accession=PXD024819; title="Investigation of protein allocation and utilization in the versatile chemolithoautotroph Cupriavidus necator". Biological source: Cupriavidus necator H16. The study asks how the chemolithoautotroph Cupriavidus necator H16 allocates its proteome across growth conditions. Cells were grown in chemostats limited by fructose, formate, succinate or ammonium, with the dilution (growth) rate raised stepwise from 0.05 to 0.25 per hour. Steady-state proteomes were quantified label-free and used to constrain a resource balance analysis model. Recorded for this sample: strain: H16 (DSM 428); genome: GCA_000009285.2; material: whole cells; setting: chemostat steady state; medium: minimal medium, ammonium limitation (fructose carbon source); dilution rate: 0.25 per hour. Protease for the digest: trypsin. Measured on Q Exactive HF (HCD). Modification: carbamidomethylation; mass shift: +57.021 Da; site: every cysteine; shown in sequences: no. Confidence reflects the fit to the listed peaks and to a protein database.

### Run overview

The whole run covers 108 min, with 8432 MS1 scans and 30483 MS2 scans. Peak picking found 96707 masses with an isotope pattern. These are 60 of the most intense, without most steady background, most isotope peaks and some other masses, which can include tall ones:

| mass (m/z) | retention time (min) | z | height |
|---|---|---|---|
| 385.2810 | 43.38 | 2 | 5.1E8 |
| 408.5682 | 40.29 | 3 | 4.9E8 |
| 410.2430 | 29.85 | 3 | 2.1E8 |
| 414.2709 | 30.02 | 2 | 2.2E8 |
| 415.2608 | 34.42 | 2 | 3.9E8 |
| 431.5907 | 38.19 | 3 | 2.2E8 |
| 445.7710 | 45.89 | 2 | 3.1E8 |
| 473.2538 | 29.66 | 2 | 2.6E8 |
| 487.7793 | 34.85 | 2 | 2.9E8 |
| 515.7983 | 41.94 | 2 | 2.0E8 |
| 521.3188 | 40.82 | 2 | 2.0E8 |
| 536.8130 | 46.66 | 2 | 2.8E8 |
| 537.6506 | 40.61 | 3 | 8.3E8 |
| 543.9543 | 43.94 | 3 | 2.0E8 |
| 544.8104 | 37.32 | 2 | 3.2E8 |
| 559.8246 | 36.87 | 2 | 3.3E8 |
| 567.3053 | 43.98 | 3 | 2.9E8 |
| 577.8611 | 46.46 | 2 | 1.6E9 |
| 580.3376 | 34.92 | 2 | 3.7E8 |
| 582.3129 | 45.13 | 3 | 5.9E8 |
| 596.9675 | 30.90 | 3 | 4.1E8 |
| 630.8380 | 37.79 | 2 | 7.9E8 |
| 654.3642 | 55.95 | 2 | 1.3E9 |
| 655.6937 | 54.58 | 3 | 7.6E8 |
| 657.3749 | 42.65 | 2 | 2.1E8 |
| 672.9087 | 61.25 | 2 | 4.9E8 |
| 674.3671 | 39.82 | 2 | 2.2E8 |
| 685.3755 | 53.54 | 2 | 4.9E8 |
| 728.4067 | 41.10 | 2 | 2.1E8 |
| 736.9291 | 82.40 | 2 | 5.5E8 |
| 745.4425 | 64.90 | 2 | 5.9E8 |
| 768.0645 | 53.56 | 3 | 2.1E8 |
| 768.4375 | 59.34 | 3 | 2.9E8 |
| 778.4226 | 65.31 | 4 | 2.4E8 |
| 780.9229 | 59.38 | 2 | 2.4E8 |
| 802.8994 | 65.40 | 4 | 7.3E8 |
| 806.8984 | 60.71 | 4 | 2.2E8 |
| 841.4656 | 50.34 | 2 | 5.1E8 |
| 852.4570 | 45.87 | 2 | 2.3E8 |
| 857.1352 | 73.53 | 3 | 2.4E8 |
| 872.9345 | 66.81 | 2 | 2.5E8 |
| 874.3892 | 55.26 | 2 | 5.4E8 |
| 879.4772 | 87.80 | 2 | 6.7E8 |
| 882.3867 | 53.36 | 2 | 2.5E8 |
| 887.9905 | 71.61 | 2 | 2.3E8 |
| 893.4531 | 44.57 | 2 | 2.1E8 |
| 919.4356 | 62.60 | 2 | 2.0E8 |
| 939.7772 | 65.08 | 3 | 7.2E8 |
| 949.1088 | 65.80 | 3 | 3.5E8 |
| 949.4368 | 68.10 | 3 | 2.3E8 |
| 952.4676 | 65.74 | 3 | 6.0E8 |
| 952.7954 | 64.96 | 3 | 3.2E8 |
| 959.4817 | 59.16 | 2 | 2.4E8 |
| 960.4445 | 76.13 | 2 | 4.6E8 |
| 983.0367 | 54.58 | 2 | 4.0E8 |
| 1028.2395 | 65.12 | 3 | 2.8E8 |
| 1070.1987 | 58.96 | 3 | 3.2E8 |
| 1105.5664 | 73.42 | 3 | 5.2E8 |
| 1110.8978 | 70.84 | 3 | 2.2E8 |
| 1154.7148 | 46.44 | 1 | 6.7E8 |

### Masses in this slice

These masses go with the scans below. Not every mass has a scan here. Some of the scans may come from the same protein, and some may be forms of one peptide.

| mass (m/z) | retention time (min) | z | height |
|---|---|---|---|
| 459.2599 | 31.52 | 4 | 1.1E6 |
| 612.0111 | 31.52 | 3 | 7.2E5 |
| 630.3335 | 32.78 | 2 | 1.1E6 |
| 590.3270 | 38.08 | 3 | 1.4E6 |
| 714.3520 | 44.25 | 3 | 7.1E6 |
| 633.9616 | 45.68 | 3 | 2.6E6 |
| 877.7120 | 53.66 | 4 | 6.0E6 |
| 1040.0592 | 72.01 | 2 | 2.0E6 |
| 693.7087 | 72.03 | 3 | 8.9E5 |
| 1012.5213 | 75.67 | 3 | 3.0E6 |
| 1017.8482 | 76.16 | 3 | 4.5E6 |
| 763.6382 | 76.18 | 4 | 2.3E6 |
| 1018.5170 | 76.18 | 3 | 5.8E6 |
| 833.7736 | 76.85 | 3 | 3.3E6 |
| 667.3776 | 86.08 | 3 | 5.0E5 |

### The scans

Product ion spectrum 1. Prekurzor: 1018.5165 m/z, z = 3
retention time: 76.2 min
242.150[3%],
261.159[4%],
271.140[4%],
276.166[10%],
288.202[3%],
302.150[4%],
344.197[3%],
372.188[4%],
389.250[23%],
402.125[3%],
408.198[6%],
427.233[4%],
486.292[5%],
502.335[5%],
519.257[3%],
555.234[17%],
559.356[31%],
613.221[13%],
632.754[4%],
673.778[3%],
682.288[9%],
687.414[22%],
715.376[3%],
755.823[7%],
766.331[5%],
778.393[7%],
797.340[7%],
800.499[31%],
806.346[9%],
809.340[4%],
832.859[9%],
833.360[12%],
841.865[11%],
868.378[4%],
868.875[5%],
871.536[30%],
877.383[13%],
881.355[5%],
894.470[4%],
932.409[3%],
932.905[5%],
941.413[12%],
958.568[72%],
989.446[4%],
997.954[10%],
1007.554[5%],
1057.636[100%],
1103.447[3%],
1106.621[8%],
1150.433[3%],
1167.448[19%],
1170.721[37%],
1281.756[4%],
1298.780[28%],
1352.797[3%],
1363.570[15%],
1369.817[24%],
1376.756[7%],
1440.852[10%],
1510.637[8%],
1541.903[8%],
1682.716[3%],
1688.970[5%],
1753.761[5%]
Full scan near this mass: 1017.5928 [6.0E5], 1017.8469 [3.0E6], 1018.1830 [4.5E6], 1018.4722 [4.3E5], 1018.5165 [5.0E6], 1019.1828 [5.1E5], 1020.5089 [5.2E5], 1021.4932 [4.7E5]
Ranking:
1) GAHAAM[Oxidation]PNN[Deamidated]GNDPVFTAAQIVSALQGIITR at M+2	highly likely, 90%
Peak assignments: int. QI 242.150, int. AAQ 271.140, y2 276.166, int. PVF 344.197, int. TAAQ 372.188, y3 389.250, int. N[Deamidated]GND 402.125, b5 408.198, y4 502.335, b6 555.234, y5 559.356, int. PNN[Deamidated]GND 613.221, b13 2+ 632.754, b14-NH3 2+ 673.778, b14 2+ 682.288, y6 687.414, b15 2+ 755.823, b8 766.331, b16-H2O 2+ 797.340, y7 800.499, b16 2+ 806.346, b17-H2O 2+ 832.859, b17-NH3 2+ 833.360, b17 2+ 841.865, b18-H2O 2+ 868.378, b18-NH3 2+ 868.875, y8 871.536, b18 2+ 877.383, b9 881.355, b19-H2O 2+ 932.409, b19-NH3 2+ 932.905, b19 2+ 941.413, y9 958.568, b20-NH3 2+ 989.446, b20 2+ 997.954, y10 1057.636, b12-CH4SO 1103.447, b12 1167.448, y11 1170.721, y12-NH3 1281.756, y12 1298.780, y13-NH3 1352.797, b14 1363.570, y13 1369.817, y14 1440.852, b15 1510.637, y15 1541.903, b17 1682.716, y16 1688.970, b18 1753.761

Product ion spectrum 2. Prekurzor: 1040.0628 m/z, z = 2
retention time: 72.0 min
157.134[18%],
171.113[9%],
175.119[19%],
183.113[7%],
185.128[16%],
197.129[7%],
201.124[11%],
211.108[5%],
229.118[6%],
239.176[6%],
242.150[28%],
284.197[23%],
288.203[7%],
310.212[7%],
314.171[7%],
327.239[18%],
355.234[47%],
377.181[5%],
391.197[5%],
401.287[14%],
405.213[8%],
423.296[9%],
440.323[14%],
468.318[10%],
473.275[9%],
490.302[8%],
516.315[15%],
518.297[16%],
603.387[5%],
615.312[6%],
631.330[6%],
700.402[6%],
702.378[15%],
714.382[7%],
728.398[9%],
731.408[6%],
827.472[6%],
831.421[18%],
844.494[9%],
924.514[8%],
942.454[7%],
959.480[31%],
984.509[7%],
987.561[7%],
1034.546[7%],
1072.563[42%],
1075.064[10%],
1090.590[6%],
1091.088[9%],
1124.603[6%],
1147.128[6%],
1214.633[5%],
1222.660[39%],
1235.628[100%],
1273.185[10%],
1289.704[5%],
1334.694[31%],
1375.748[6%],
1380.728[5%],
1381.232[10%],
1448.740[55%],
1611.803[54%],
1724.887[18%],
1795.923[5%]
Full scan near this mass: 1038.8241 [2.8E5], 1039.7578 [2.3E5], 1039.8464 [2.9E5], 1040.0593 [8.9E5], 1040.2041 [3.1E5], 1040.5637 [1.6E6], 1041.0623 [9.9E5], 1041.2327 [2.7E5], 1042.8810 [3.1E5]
Ranking:
1) IGLALYNVYLQEADDLLR	almost certain, 99%
Peak assignments: int. LA-CO 157.134, b2 171.113, y1 175.119, int. LA 185.128, int. DL-CO 201.124, int. DL 229.118, int. LQ 242.150, b3 284.197, y2 288.203, a4 327.239, b4 355.234, int. YNV 377.181, int. LYN 391.197, y3 401.287, int. YLQ 405.213, a5 440.323, b5 468.318, y4 516.315, y6 702.378, b7-NH3 728.398, b8-NH3 827.472, y7 831.421, b8 844.494, y8-NH3 942.454, y8 959.480, y9 1072.563, y10 1235.628, y11 1334.694, y12 1448.740, y13 1611.803, y14 1724.887, y15 1795.923

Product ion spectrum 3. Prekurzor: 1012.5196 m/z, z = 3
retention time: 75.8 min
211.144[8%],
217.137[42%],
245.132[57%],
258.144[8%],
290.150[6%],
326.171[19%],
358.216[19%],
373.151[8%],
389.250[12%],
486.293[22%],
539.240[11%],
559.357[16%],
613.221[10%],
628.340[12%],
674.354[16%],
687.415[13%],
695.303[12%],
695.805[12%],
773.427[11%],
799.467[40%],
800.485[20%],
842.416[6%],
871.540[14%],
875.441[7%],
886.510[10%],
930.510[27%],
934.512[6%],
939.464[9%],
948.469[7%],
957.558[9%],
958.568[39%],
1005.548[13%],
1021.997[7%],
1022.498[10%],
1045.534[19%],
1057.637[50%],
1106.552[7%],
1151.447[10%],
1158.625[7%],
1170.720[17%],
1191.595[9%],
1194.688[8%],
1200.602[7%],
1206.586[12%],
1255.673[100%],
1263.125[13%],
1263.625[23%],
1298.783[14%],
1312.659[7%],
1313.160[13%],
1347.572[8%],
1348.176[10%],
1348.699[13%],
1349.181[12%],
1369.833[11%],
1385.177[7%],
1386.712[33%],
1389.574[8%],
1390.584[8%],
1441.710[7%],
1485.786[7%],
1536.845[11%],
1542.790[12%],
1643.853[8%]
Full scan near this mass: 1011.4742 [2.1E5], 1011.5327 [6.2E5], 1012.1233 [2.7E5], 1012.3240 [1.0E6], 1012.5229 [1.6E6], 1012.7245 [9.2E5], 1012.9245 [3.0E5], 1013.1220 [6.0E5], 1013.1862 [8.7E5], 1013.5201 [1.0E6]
Ranking:
1) GAHAAMPNN[Deamidated]GNDPVFTAAQIVSALQGIITR	more likely than not, 65%
2) GAHAAMPNNGN[Deamidated]DPVFTAAQIVSALQGIITR	less likely, 15%
3) GAHAAMPN[Deamidated]NGNDPVFTAAQIVSALQGIITR	less likely, 10%
Too few site-determining ions to place the modification firmly.
Peak assignments for the first candidate: int. VSA 258.144, y3 389.250, b6 539.240, y5 559.357, int. PNN[Deamidated]GND 613.221, y6 687.415, y8 871.540, y9 958.568, y10 1057.637, b12 1151.447, y11 1170.720, y12 1298.783, b14 1347.572

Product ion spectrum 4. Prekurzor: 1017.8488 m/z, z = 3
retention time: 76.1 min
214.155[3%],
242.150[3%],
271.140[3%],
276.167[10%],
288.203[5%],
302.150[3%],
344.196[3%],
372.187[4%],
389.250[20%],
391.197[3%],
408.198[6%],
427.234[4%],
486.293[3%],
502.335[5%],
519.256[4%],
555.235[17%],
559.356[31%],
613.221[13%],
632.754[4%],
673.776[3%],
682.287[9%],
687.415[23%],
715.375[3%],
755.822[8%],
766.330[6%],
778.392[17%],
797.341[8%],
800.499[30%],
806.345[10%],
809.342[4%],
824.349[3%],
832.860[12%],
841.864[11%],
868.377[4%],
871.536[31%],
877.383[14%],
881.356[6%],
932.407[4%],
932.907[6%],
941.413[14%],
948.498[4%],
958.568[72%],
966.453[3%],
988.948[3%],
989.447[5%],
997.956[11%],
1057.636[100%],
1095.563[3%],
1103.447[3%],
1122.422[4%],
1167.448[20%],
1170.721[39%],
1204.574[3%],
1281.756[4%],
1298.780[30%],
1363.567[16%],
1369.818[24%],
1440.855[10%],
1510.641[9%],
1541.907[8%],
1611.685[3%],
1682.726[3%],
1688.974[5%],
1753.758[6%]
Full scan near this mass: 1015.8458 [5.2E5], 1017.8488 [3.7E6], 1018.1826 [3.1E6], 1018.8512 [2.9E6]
Ranking:
1) GAHAAM[Oxidation]PNN[Deamidated]GNDPVFTAAQIVSALQGIITR	highly likely, 95%
Peak assignments: int. QI-CO 214.155, int. QI 242.150, int. AAQ 271.140, y2 276.167, int. PVF 344.196, int. TAAQ 372.187, y3 389.250, int. FTAA 391.197, b5 408.198, y4 502.335, b6 555.235, y5 559.356, int. PNN[Deamidated]GND 613.221, b13 2+ 632.754, b14-NH3 2+ 673.776, b14 2+ 682.287, y6 687.415, b15 2+ 755.822, b8 766.330, b16-H2O 2+ 797.341, y7 800.499, b16 2+ 806.345, b17-H2O 2+ 832.860, b17 2+ 841.864, b18-H2O 2+ 868.377, y8 871.536, b18 2+ 877.383, b9 881.356, b19-H2O 2+ 932.407, b19-NH3 2+ 932.907, b19 2+ 941.413, y9 958.568, b20-H2O 2+ 988.948, b20-NH3 2+ 989.447, b20 2+ 997.956, y10 1057.636, b12-CH4SO 1103.447, b12 1167.448, y11 1170.721, y12-NH3 1281.756, y12 1298.780, b14 1363.567, y13 1369.818, y14 1440.855, b15 1510.641, y15 1541.907, b16 1611.685, b17 1682.726, y16 1688.974, b18 1753.758

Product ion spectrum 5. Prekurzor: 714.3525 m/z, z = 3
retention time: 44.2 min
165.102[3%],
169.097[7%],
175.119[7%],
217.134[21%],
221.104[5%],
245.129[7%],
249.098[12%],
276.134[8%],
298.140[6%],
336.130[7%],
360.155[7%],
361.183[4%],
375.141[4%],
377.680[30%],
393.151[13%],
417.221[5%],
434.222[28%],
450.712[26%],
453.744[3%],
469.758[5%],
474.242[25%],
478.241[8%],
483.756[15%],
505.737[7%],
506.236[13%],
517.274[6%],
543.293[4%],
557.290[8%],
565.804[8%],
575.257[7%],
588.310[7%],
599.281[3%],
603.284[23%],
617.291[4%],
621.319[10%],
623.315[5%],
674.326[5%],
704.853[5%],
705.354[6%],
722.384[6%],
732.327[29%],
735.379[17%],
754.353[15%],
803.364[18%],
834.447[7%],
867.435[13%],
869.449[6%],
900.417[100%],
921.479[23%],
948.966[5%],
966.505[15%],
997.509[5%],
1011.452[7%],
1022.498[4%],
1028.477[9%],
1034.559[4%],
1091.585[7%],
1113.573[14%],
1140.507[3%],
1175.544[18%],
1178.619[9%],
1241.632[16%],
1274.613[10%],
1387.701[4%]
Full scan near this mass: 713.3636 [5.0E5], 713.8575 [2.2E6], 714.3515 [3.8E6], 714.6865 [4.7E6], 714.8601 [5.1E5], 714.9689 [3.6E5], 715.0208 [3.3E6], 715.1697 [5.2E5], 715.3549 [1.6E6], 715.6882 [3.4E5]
Ranking:
1) PFDGTVHLVFQPAEEGGGGAR	almost certain, 99%
Peak assignments: int. PA 169.097, y1 175.119, a2 217.134, b2 245.129, int. FQ 276.134, int. PAE 298.140, b3 360.155, b7 2+ 377.680, y5 417.221, b8 2+ 434.222, y10 2+ 450.712, y6 474.242, b9 2+ 483.756, y11-H2O 2+ 505.737, b10 2+ 557.290, b6-H2O 599.281, y7 603.284, b6 617.291, b11 2+ 621.319, y8 732.327, b7 754.353, y9 803.364, b8 867.435, y10 900.417, y19 2+ 948.966, b9 966.505, y11-NH3 1011.452, y20 2+ 1022.498, y11 1028.477, b10 1113.573, y12 1175.544, b11 1241.632, y13 1274.613, y14 1387.701

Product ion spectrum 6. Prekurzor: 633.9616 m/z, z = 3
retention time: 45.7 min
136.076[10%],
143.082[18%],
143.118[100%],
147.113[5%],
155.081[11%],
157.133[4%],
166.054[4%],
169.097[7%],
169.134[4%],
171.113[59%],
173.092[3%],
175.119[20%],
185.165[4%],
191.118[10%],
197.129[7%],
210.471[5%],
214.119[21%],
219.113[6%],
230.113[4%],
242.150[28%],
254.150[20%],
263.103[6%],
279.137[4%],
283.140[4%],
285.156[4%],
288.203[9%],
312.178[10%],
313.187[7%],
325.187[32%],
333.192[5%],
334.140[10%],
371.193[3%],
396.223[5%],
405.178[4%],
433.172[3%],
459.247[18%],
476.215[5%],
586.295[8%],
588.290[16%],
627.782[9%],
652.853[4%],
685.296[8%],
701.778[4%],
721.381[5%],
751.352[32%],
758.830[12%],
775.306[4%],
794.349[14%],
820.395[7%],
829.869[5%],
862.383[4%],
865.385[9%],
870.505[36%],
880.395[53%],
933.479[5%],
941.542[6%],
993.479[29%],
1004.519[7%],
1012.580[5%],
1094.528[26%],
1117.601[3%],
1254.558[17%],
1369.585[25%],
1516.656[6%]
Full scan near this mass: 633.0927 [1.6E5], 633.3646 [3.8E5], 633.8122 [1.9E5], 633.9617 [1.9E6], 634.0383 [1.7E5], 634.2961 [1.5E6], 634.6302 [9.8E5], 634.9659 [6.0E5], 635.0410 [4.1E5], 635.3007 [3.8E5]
Ranking:
1) AVAAAFDCTIEYEFHR	almost certain, 99%
Peak assignments: Y immonium 136.076, int. AA 143.082, a2 143.118, b2 171.113, y1 175.119, int. AF-CO 191.118, int. AAA 214.119, int. AF 219.113, b3 242.150, int. FD 263.103, y2 312.178, b4 313.187, int. AFD 334.140, int. AAFD 405.178, y3 459.247, y4 588.290, y9 2+ 627.782, y10 2+ 685.296, y5 751.352, y11 2+ 758.830, y12 2+ 794.349, y13 2+ 829.869, y6-H2O 862.383, y14 2+ 865.385, y6 880.395, y7 993.479, y8 1094.528, y9 1254.558, y10 1369.585, y11 1516.656

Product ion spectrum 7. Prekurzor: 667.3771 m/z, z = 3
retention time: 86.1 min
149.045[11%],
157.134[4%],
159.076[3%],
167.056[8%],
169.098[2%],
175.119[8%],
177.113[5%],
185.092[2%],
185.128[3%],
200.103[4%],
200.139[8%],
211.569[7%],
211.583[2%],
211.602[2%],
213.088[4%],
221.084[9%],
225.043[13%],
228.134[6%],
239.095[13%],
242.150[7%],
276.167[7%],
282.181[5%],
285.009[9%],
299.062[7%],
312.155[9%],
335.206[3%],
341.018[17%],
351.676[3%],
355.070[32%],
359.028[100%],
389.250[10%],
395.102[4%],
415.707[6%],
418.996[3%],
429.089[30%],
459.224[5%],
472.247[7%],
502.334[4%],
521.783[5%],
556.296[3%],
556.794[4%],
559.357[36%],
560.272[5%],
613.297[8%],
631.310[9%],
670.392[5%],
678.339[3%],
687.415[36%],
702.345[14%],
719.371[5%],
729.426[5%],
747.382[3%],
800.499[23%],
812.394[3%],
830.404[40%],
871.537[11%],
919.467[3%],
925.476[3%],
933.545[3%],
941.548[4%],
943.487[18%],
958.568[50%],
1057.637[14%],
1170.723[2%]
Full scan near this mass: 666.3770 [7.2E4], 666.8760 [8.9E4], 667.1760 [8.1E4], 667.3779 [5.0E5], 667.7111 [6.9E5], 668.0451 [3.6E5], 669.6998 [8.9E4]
Relative to scan 4, this peptide measures about 1051.42 Da lighter. Shared peaks include that scan's y4, y5, y6, y7, y8, y9, y10 and y11. Shifted by that mass: scan 4's b14 to 312.155 (b3 here), b15 to 459.224 (b4 here), b16 to 560.272 (b5 here), b17 to 631.310 (b6 here), b18 to 702.345 (b7 here).
Ranking:
1) DPVFTAAQIVSALQGIITR	almost certain, 98%
Peak assignments: int. AL-CO 157.134, int. SA 159.076, y1 175.119, a2 185.092, int. AL 185.128, int. AQ 200.103, b2 213.088, int. QI 242.150, y2 276.167, b3 312.155, y6-H2O 2+ 335.206, y3 389.250, b4 459.224, y4 502.334, y5 559.357, b5 560.272, b6-H2O 613.297, b6 631.310, y6-NH3 670.392, y6 687.415, b7 702.345, y7 800.499, b8-H2O 812.394, b8 830.404, y8 871.537, b9-H2O 925.476, y9-NH3 941.548, b9 943.487, y9 958.568, y10 1057.637, y11 1170.723

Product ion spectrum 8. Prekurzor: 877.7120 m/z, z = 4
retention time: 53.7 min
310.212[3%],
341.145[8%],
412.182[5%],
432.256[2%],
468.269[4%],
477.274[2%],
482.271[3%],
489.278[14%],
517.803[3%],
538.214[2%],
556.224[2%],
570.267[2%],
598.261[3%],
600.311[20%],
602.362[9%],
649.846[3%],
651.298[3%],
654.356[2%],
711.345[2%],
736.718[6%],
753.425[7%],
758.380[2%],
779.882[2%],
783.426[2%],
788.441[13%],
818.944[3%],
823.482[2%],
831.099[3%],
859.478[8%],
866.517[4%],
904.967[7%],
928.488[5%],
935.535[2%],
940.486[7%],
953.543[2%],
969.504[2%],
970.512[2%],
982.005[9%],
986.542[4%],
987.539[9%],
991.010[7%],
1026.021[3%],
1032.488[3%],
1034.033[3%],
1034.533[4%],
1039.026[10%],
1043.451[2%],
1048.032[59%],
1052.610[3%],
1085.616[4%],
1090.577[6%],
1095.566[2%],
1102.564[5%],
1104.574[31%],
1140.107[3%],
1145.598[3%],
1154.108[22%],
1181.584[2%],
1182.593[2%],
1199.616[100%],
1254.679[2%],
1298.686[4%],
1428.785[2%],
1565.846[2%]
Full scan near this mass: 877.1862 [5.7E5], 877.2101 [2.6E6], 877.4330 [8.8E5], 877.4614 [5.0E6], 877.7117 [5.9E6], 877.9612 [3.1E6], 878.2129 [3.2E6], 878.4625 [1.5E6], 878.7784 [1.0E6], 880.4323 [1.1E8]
Ranking:
1) RPIDTAVISVTQFHAGDATNIVPDQAWIGGTVR at M+2	almost certain, 99%
Peak assignments: int. IVP 310.212, int. PDQ 341.145, int. PDQA 412.182, y4 432.256, b9-H2O 2+ 468.269, b9 2+ 477.274, b4 482.271, y5 489.278, b10-H2O 2+ 517.803, int. PDQAW 598.261, y11 2+ 600.311, y6 602.362, y12 2+ 649.846, b6 654.356, int. PDQAWI 711.345, b21 3+ 736.718, b7 753.425, b14 2+ 783.426, y7 788.441, b15 2+ 818.944, y8 859.478, b8 866.517, b17 2+ 904.967, b9-H2O 935.535, b18 2+ 940.486, b9 953.543, y9-NH3 970.512, b19-H2O 2+ 982.005, y9 987.539, b19 2+ 991.010, b20-H2O 2+ 1039.026, b20 2+ 1048.032, b10 1052.610, b21-H2O 2+ 1095.566, y10 1102.564, b21 2+ 1104.574, b22-NH3 2+ 1145.598, b22 2+ 1154.108, y11-NH3 1182.593, y11 1199.616, y12 1298.686, b13 1428.785, b14 1565.846

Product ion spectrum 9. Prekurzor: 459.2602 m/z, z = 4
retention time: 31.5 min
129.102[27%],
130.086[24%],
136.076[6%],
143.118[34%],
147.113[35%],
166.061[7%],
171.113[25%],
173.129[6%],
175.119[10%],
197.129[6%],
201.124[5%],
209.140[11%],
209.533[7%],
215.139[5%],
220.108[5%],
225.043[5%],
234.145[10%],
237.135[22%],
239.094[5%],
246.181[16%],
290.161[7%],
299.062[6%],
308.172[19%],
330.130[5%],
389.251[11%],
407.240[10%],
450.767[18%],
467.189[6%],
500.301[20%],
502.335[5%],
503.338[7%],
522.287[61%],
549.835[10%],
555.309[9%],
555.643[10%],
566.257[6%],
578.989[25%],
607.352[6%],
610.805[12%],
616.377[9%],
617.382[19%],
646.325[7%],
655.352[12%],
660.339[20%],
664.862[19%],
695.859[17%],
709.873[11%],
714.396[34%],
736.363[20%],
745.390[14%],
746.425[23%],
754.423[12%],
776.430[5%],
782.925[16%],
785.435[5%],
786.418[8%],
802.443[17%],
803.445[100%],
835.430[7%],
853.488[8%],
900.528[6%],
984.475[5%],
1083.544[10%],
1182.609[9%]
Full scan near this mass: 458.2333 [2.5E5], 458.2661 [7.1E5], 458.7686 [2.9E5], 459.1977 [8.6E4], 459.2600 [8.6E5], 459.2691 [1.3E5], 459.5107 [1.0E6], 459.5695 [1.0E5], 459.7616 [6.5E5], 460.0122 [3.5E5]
Ranking:
1) VAVHVDDVVGNREVVVK	almost certain, 99%
Peak assignments: y1-H2O 129.102, y1-NH3 130.086, a2 143.118, y1 147.113, b2 171.113, y3 2+ 173.129, int. VH-CO 209.140, int. VH 237.135, y2 246.181, int. AVH 308.172, int. VDD 330.130, b4 407.240, y8 2+ 450.767, int. HVDD 467.189, y9 2+ 500.301, y14 3+ 522.287, y10 2+ 549.835, y15 3+ 555.309, y15 3+ 13C 555.643, y16 3+ 578.989, y11 2+ 607.352, y12 2+ 664.862, b13 2+ 695.859, y13 2+ 714.396, b7 736.363, b14 2+ 745.390, y14 2+ 782.925, b15-NH3 2+ 786.418, b8 835.430, y8 900.528
Apparently also in the isolation window: IGENLTIR/2 at m/z 458.27, with y1 175.119, y3 389.251, y4 502.335, y5 616.377, y7 802.443

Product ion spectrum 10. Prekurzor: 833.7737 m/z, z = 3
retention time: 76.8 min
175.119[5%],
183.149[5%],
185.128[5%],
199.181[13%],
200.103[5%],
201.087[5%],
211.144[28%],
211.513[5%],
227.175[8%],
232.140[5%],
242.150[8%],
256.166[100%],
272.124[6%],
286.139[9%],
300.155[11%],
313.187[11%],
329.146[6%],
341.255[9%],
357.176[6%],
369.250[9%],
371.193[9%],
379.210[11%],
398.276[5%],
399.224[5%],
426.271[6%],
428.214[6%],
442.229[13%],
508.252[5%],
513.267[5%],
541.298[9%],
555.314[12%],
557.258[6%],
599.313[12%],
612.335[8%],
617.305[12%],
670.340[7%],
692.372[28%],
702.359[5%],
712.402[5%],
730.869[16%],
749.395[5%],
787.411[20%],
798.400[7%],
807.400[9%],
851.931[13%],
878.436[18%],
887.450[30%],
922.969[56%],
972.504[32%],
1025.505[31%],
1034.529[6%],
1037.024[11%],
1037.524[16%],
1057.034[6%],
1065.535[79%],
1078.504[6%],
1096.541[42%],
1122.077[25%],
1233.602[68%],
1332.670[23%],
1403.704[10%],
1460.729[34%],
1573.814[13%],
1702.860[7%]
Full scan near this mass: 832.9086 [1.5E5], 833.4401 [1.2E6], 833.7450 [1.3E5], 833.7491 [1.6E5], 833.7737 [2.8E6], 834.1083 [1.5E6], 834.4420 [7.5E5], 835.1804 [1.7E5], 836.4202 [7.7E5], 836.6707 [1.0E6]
Ranking:
1) AALLGEVAAELGAVHAFADALEFGR at M+1	almost certain, 99%
Peak assignments: y1 175.119, int. AL 185.128, int. LL-CO 199.181, int. AE 201.087, int. LL 227.175, y2 232.140, int. VAA 242.150, b3 256.166, int. AAE 272.124, int. GEV 286.139, int. LGE 300.155, a4 341.255, int. GEVA 357.176, b4 369.250, int. EVAA 371.193, y3 379.210, a5 398.276, int. LGEV 399.224, b5 426.271, y4 508.252, b6 555.314, y11 2+ 617.305, y6 692.372, y13 2+ 702.359, y14 2+ 730.869, y15 2+ 787.411, y7 807.400, y16 2+ 851.931, y8 878.436, y17 2+ 887.450, y18 2+ 922.969, y19 2+ 972.504, y9 1025.505, y20 2+ 1037.024, y20 2+ 13C 1037.524, y21 2+ 1065.535, y10 1096.541, y22 2+ 1122.077, y11 1233.602, y12 1332.670, y13 1403.704, y14 1460.729, y15 1573.814, y16 1702.860

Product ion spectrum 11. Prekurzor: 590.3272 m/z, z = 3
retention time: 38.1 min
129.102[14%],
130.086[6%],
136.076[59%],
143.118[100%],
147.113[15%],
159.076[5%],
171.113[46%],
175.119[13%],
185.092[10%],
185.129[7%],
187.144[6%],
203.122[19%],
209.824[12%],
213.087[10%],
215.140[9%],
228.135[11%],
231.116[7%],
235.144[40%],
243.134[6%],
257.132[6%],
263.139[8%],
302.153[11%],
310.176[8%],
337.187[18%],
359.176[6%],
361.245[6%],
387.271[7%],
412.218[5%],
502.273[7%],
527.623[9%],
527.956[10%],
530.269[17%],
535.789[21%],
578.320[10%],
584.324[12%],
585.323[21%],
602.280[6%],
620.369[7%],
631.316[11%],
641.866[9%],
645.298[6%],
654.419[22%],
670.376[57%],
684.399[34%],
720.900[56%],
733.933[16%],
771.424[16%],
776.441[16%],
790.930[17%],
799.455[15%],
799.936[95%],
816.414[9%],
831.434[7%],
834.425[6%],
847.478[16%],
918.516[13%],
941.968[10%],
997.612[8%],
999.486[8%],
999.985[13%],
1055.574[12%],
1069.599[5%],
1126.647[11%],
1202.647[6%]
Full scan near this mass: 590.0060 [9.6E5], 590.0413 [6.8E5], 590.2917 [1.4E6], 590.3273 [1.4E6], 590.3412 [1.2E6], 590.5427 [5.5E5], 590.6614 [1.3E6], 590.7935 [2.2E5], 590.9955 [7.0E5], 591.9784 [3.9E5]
Ranking:
1) GLGTTGLVGVIRN[Deamidated]GNSPR	almost certain, 98%
Peak assignments: a2 143.118, int. GT 159.076, b2 171.113, y1 175.119, int. SP 185.092, b3 228.135, b5-H2O 412.218, y5 530.269, y10 2+ 535.789, parent-H2O 3+ 584.324, y11 2+ 585.323, y12 2+ 641.866, y6 645.298, y13 2+ 670.376, y14 2+ 720.900, y15 2+ 771.424, y16-H2O 2+ 790.930, y16 2+ 799.936, y17-H2O 2+ 847.478

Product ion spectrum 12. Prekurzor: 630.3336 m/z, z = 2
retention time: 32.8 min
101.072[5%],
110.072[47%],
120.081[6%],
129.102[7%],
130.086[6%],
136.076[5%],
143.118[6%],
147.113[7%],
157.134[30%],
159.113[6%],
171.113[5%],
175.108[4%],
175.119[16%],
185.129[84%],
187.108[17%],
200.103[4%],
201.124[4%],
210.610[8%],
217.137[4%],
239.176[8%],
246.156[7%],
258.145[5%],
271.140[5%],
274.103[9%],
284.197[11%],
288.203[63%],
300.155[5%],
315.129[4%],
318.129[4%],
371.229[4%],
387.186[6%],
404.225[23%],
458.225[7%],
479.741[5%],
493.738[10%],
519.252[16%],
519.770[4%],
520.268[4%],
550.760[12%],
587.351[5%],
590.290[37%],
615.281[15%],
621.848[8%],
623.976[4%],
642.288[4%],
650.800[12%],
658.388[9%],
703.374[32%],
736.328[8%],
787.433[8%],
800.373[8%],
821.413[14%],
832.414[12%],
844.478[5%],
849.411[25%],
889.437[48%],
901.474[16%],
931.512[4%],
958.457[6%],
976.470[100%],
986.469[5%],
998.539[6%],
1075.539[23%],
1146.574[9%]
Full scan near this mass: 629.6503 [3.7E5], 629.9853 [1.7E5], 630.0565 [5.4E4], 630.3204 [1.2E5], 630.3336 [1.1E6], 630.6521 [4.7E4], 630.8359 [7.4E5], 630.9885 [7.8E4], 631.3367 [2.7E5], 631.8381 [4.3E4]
Ranking:
1) LAVSGELADASAR	almost certain, 99%
Peak assignments: int. AV-CO 143.118, a2 157.134, int. VS-CO 159.113, int. AV 171.113, y1 175.119, b2 185.129, int. VS 187.108, y2 246.156, int. AVS 258.145, int. SGE 274.103, b3 284.197, int. GEL 300.155, b4 371.229, int. SGEL 387.186, y4 404.225, y5 519.252, y6 590.290, y7 703.374, y8 832.414, y9 889.437, y10-H2O 958.457, y10 976.470, y11 1075.539, y12 1146.574
Apparently also in the isolation window: SREFESIHNEAIADLR/3 at m/z 629.65, with y2 288.203, y5 587.351, y6 658.388, b6 736.328, y7 787.433, b7 849.411, y8 901.474, b8 986.469

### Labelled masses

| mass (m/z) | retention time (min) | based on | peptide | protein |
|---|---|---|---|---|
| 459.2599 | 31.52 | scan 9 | VAVHVDDVVGNREVVVK | pilL2 |
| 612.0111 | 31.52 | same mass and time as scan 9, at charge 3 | VAVHVDDVVGNREVVVK | pilL2 |
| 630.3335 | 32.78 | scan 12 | LAVSGELADASAR | pilL2 |
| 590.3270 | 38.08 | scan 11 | GLGTTGLVGVIRN[Deamidated]GNSPR | hipO |
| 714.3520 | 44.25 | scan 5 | PFDGTVHLVFQPAEEGGGGAR | hipO |
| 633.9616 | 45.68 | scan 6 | AVAAAFDCTIEYEFHR | hipO |
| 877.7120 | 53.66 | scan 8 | RPIDTAVISVTQFHAGDATNIVPDQAWIGGTVR at M+2 | hipO |
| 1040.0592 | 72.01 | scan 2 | IGLALYNVYLQEADDLLR | pilL2 |
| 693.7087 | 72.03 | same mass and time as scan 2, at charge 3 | IGLALYNVYLQEADDLLR | pilL2 |
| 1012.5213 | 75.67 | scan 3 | GAHAAMPNN[Deamidated]GNDPVFTAAQIVSALQGIITR (site uncertain) | hipO |
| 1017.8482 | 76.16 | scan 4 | GAHAAM[Oxidation]PNN[Deamidated]GNDPVFTAAQIVSALQGIITR | hipO |
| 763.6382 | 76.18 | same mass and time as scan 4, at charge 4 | GAHAAM[Oxidation]PNN[Deamidated]GNDPVFTAAQIVSALQGIITR | hipO |
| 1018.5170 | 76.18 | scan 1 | GAHAAM[Oxidation]PNN[Deamidated]GNDPVFTAAQIVSALQGIITR at M+2 | hipO |
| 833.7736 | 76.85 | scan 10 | AALLGEVAAELGAVHAFADALEFGR at M+1 | pilL2 |
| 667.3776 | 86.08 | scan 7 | DPVFTAAQIVSALQGIITR | hipO |

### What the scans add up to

- Scans 1, 3, 4, 5, 6, 7, 8 and 11: 6 peptides of Amidohydrolase (hipO, Q0K6J8). These scans cover residues 52-69, 122-142, 194-223, 226-258 and 278-293 of its 397 residues.
- Scans 2, 9, 10 and 12: 4 peptides of Chemotaxis protein CheA (pilL2, Q0KDN3). These scans cover residues 588-625, 940-957 and 1707-1723 of its 1941 residues.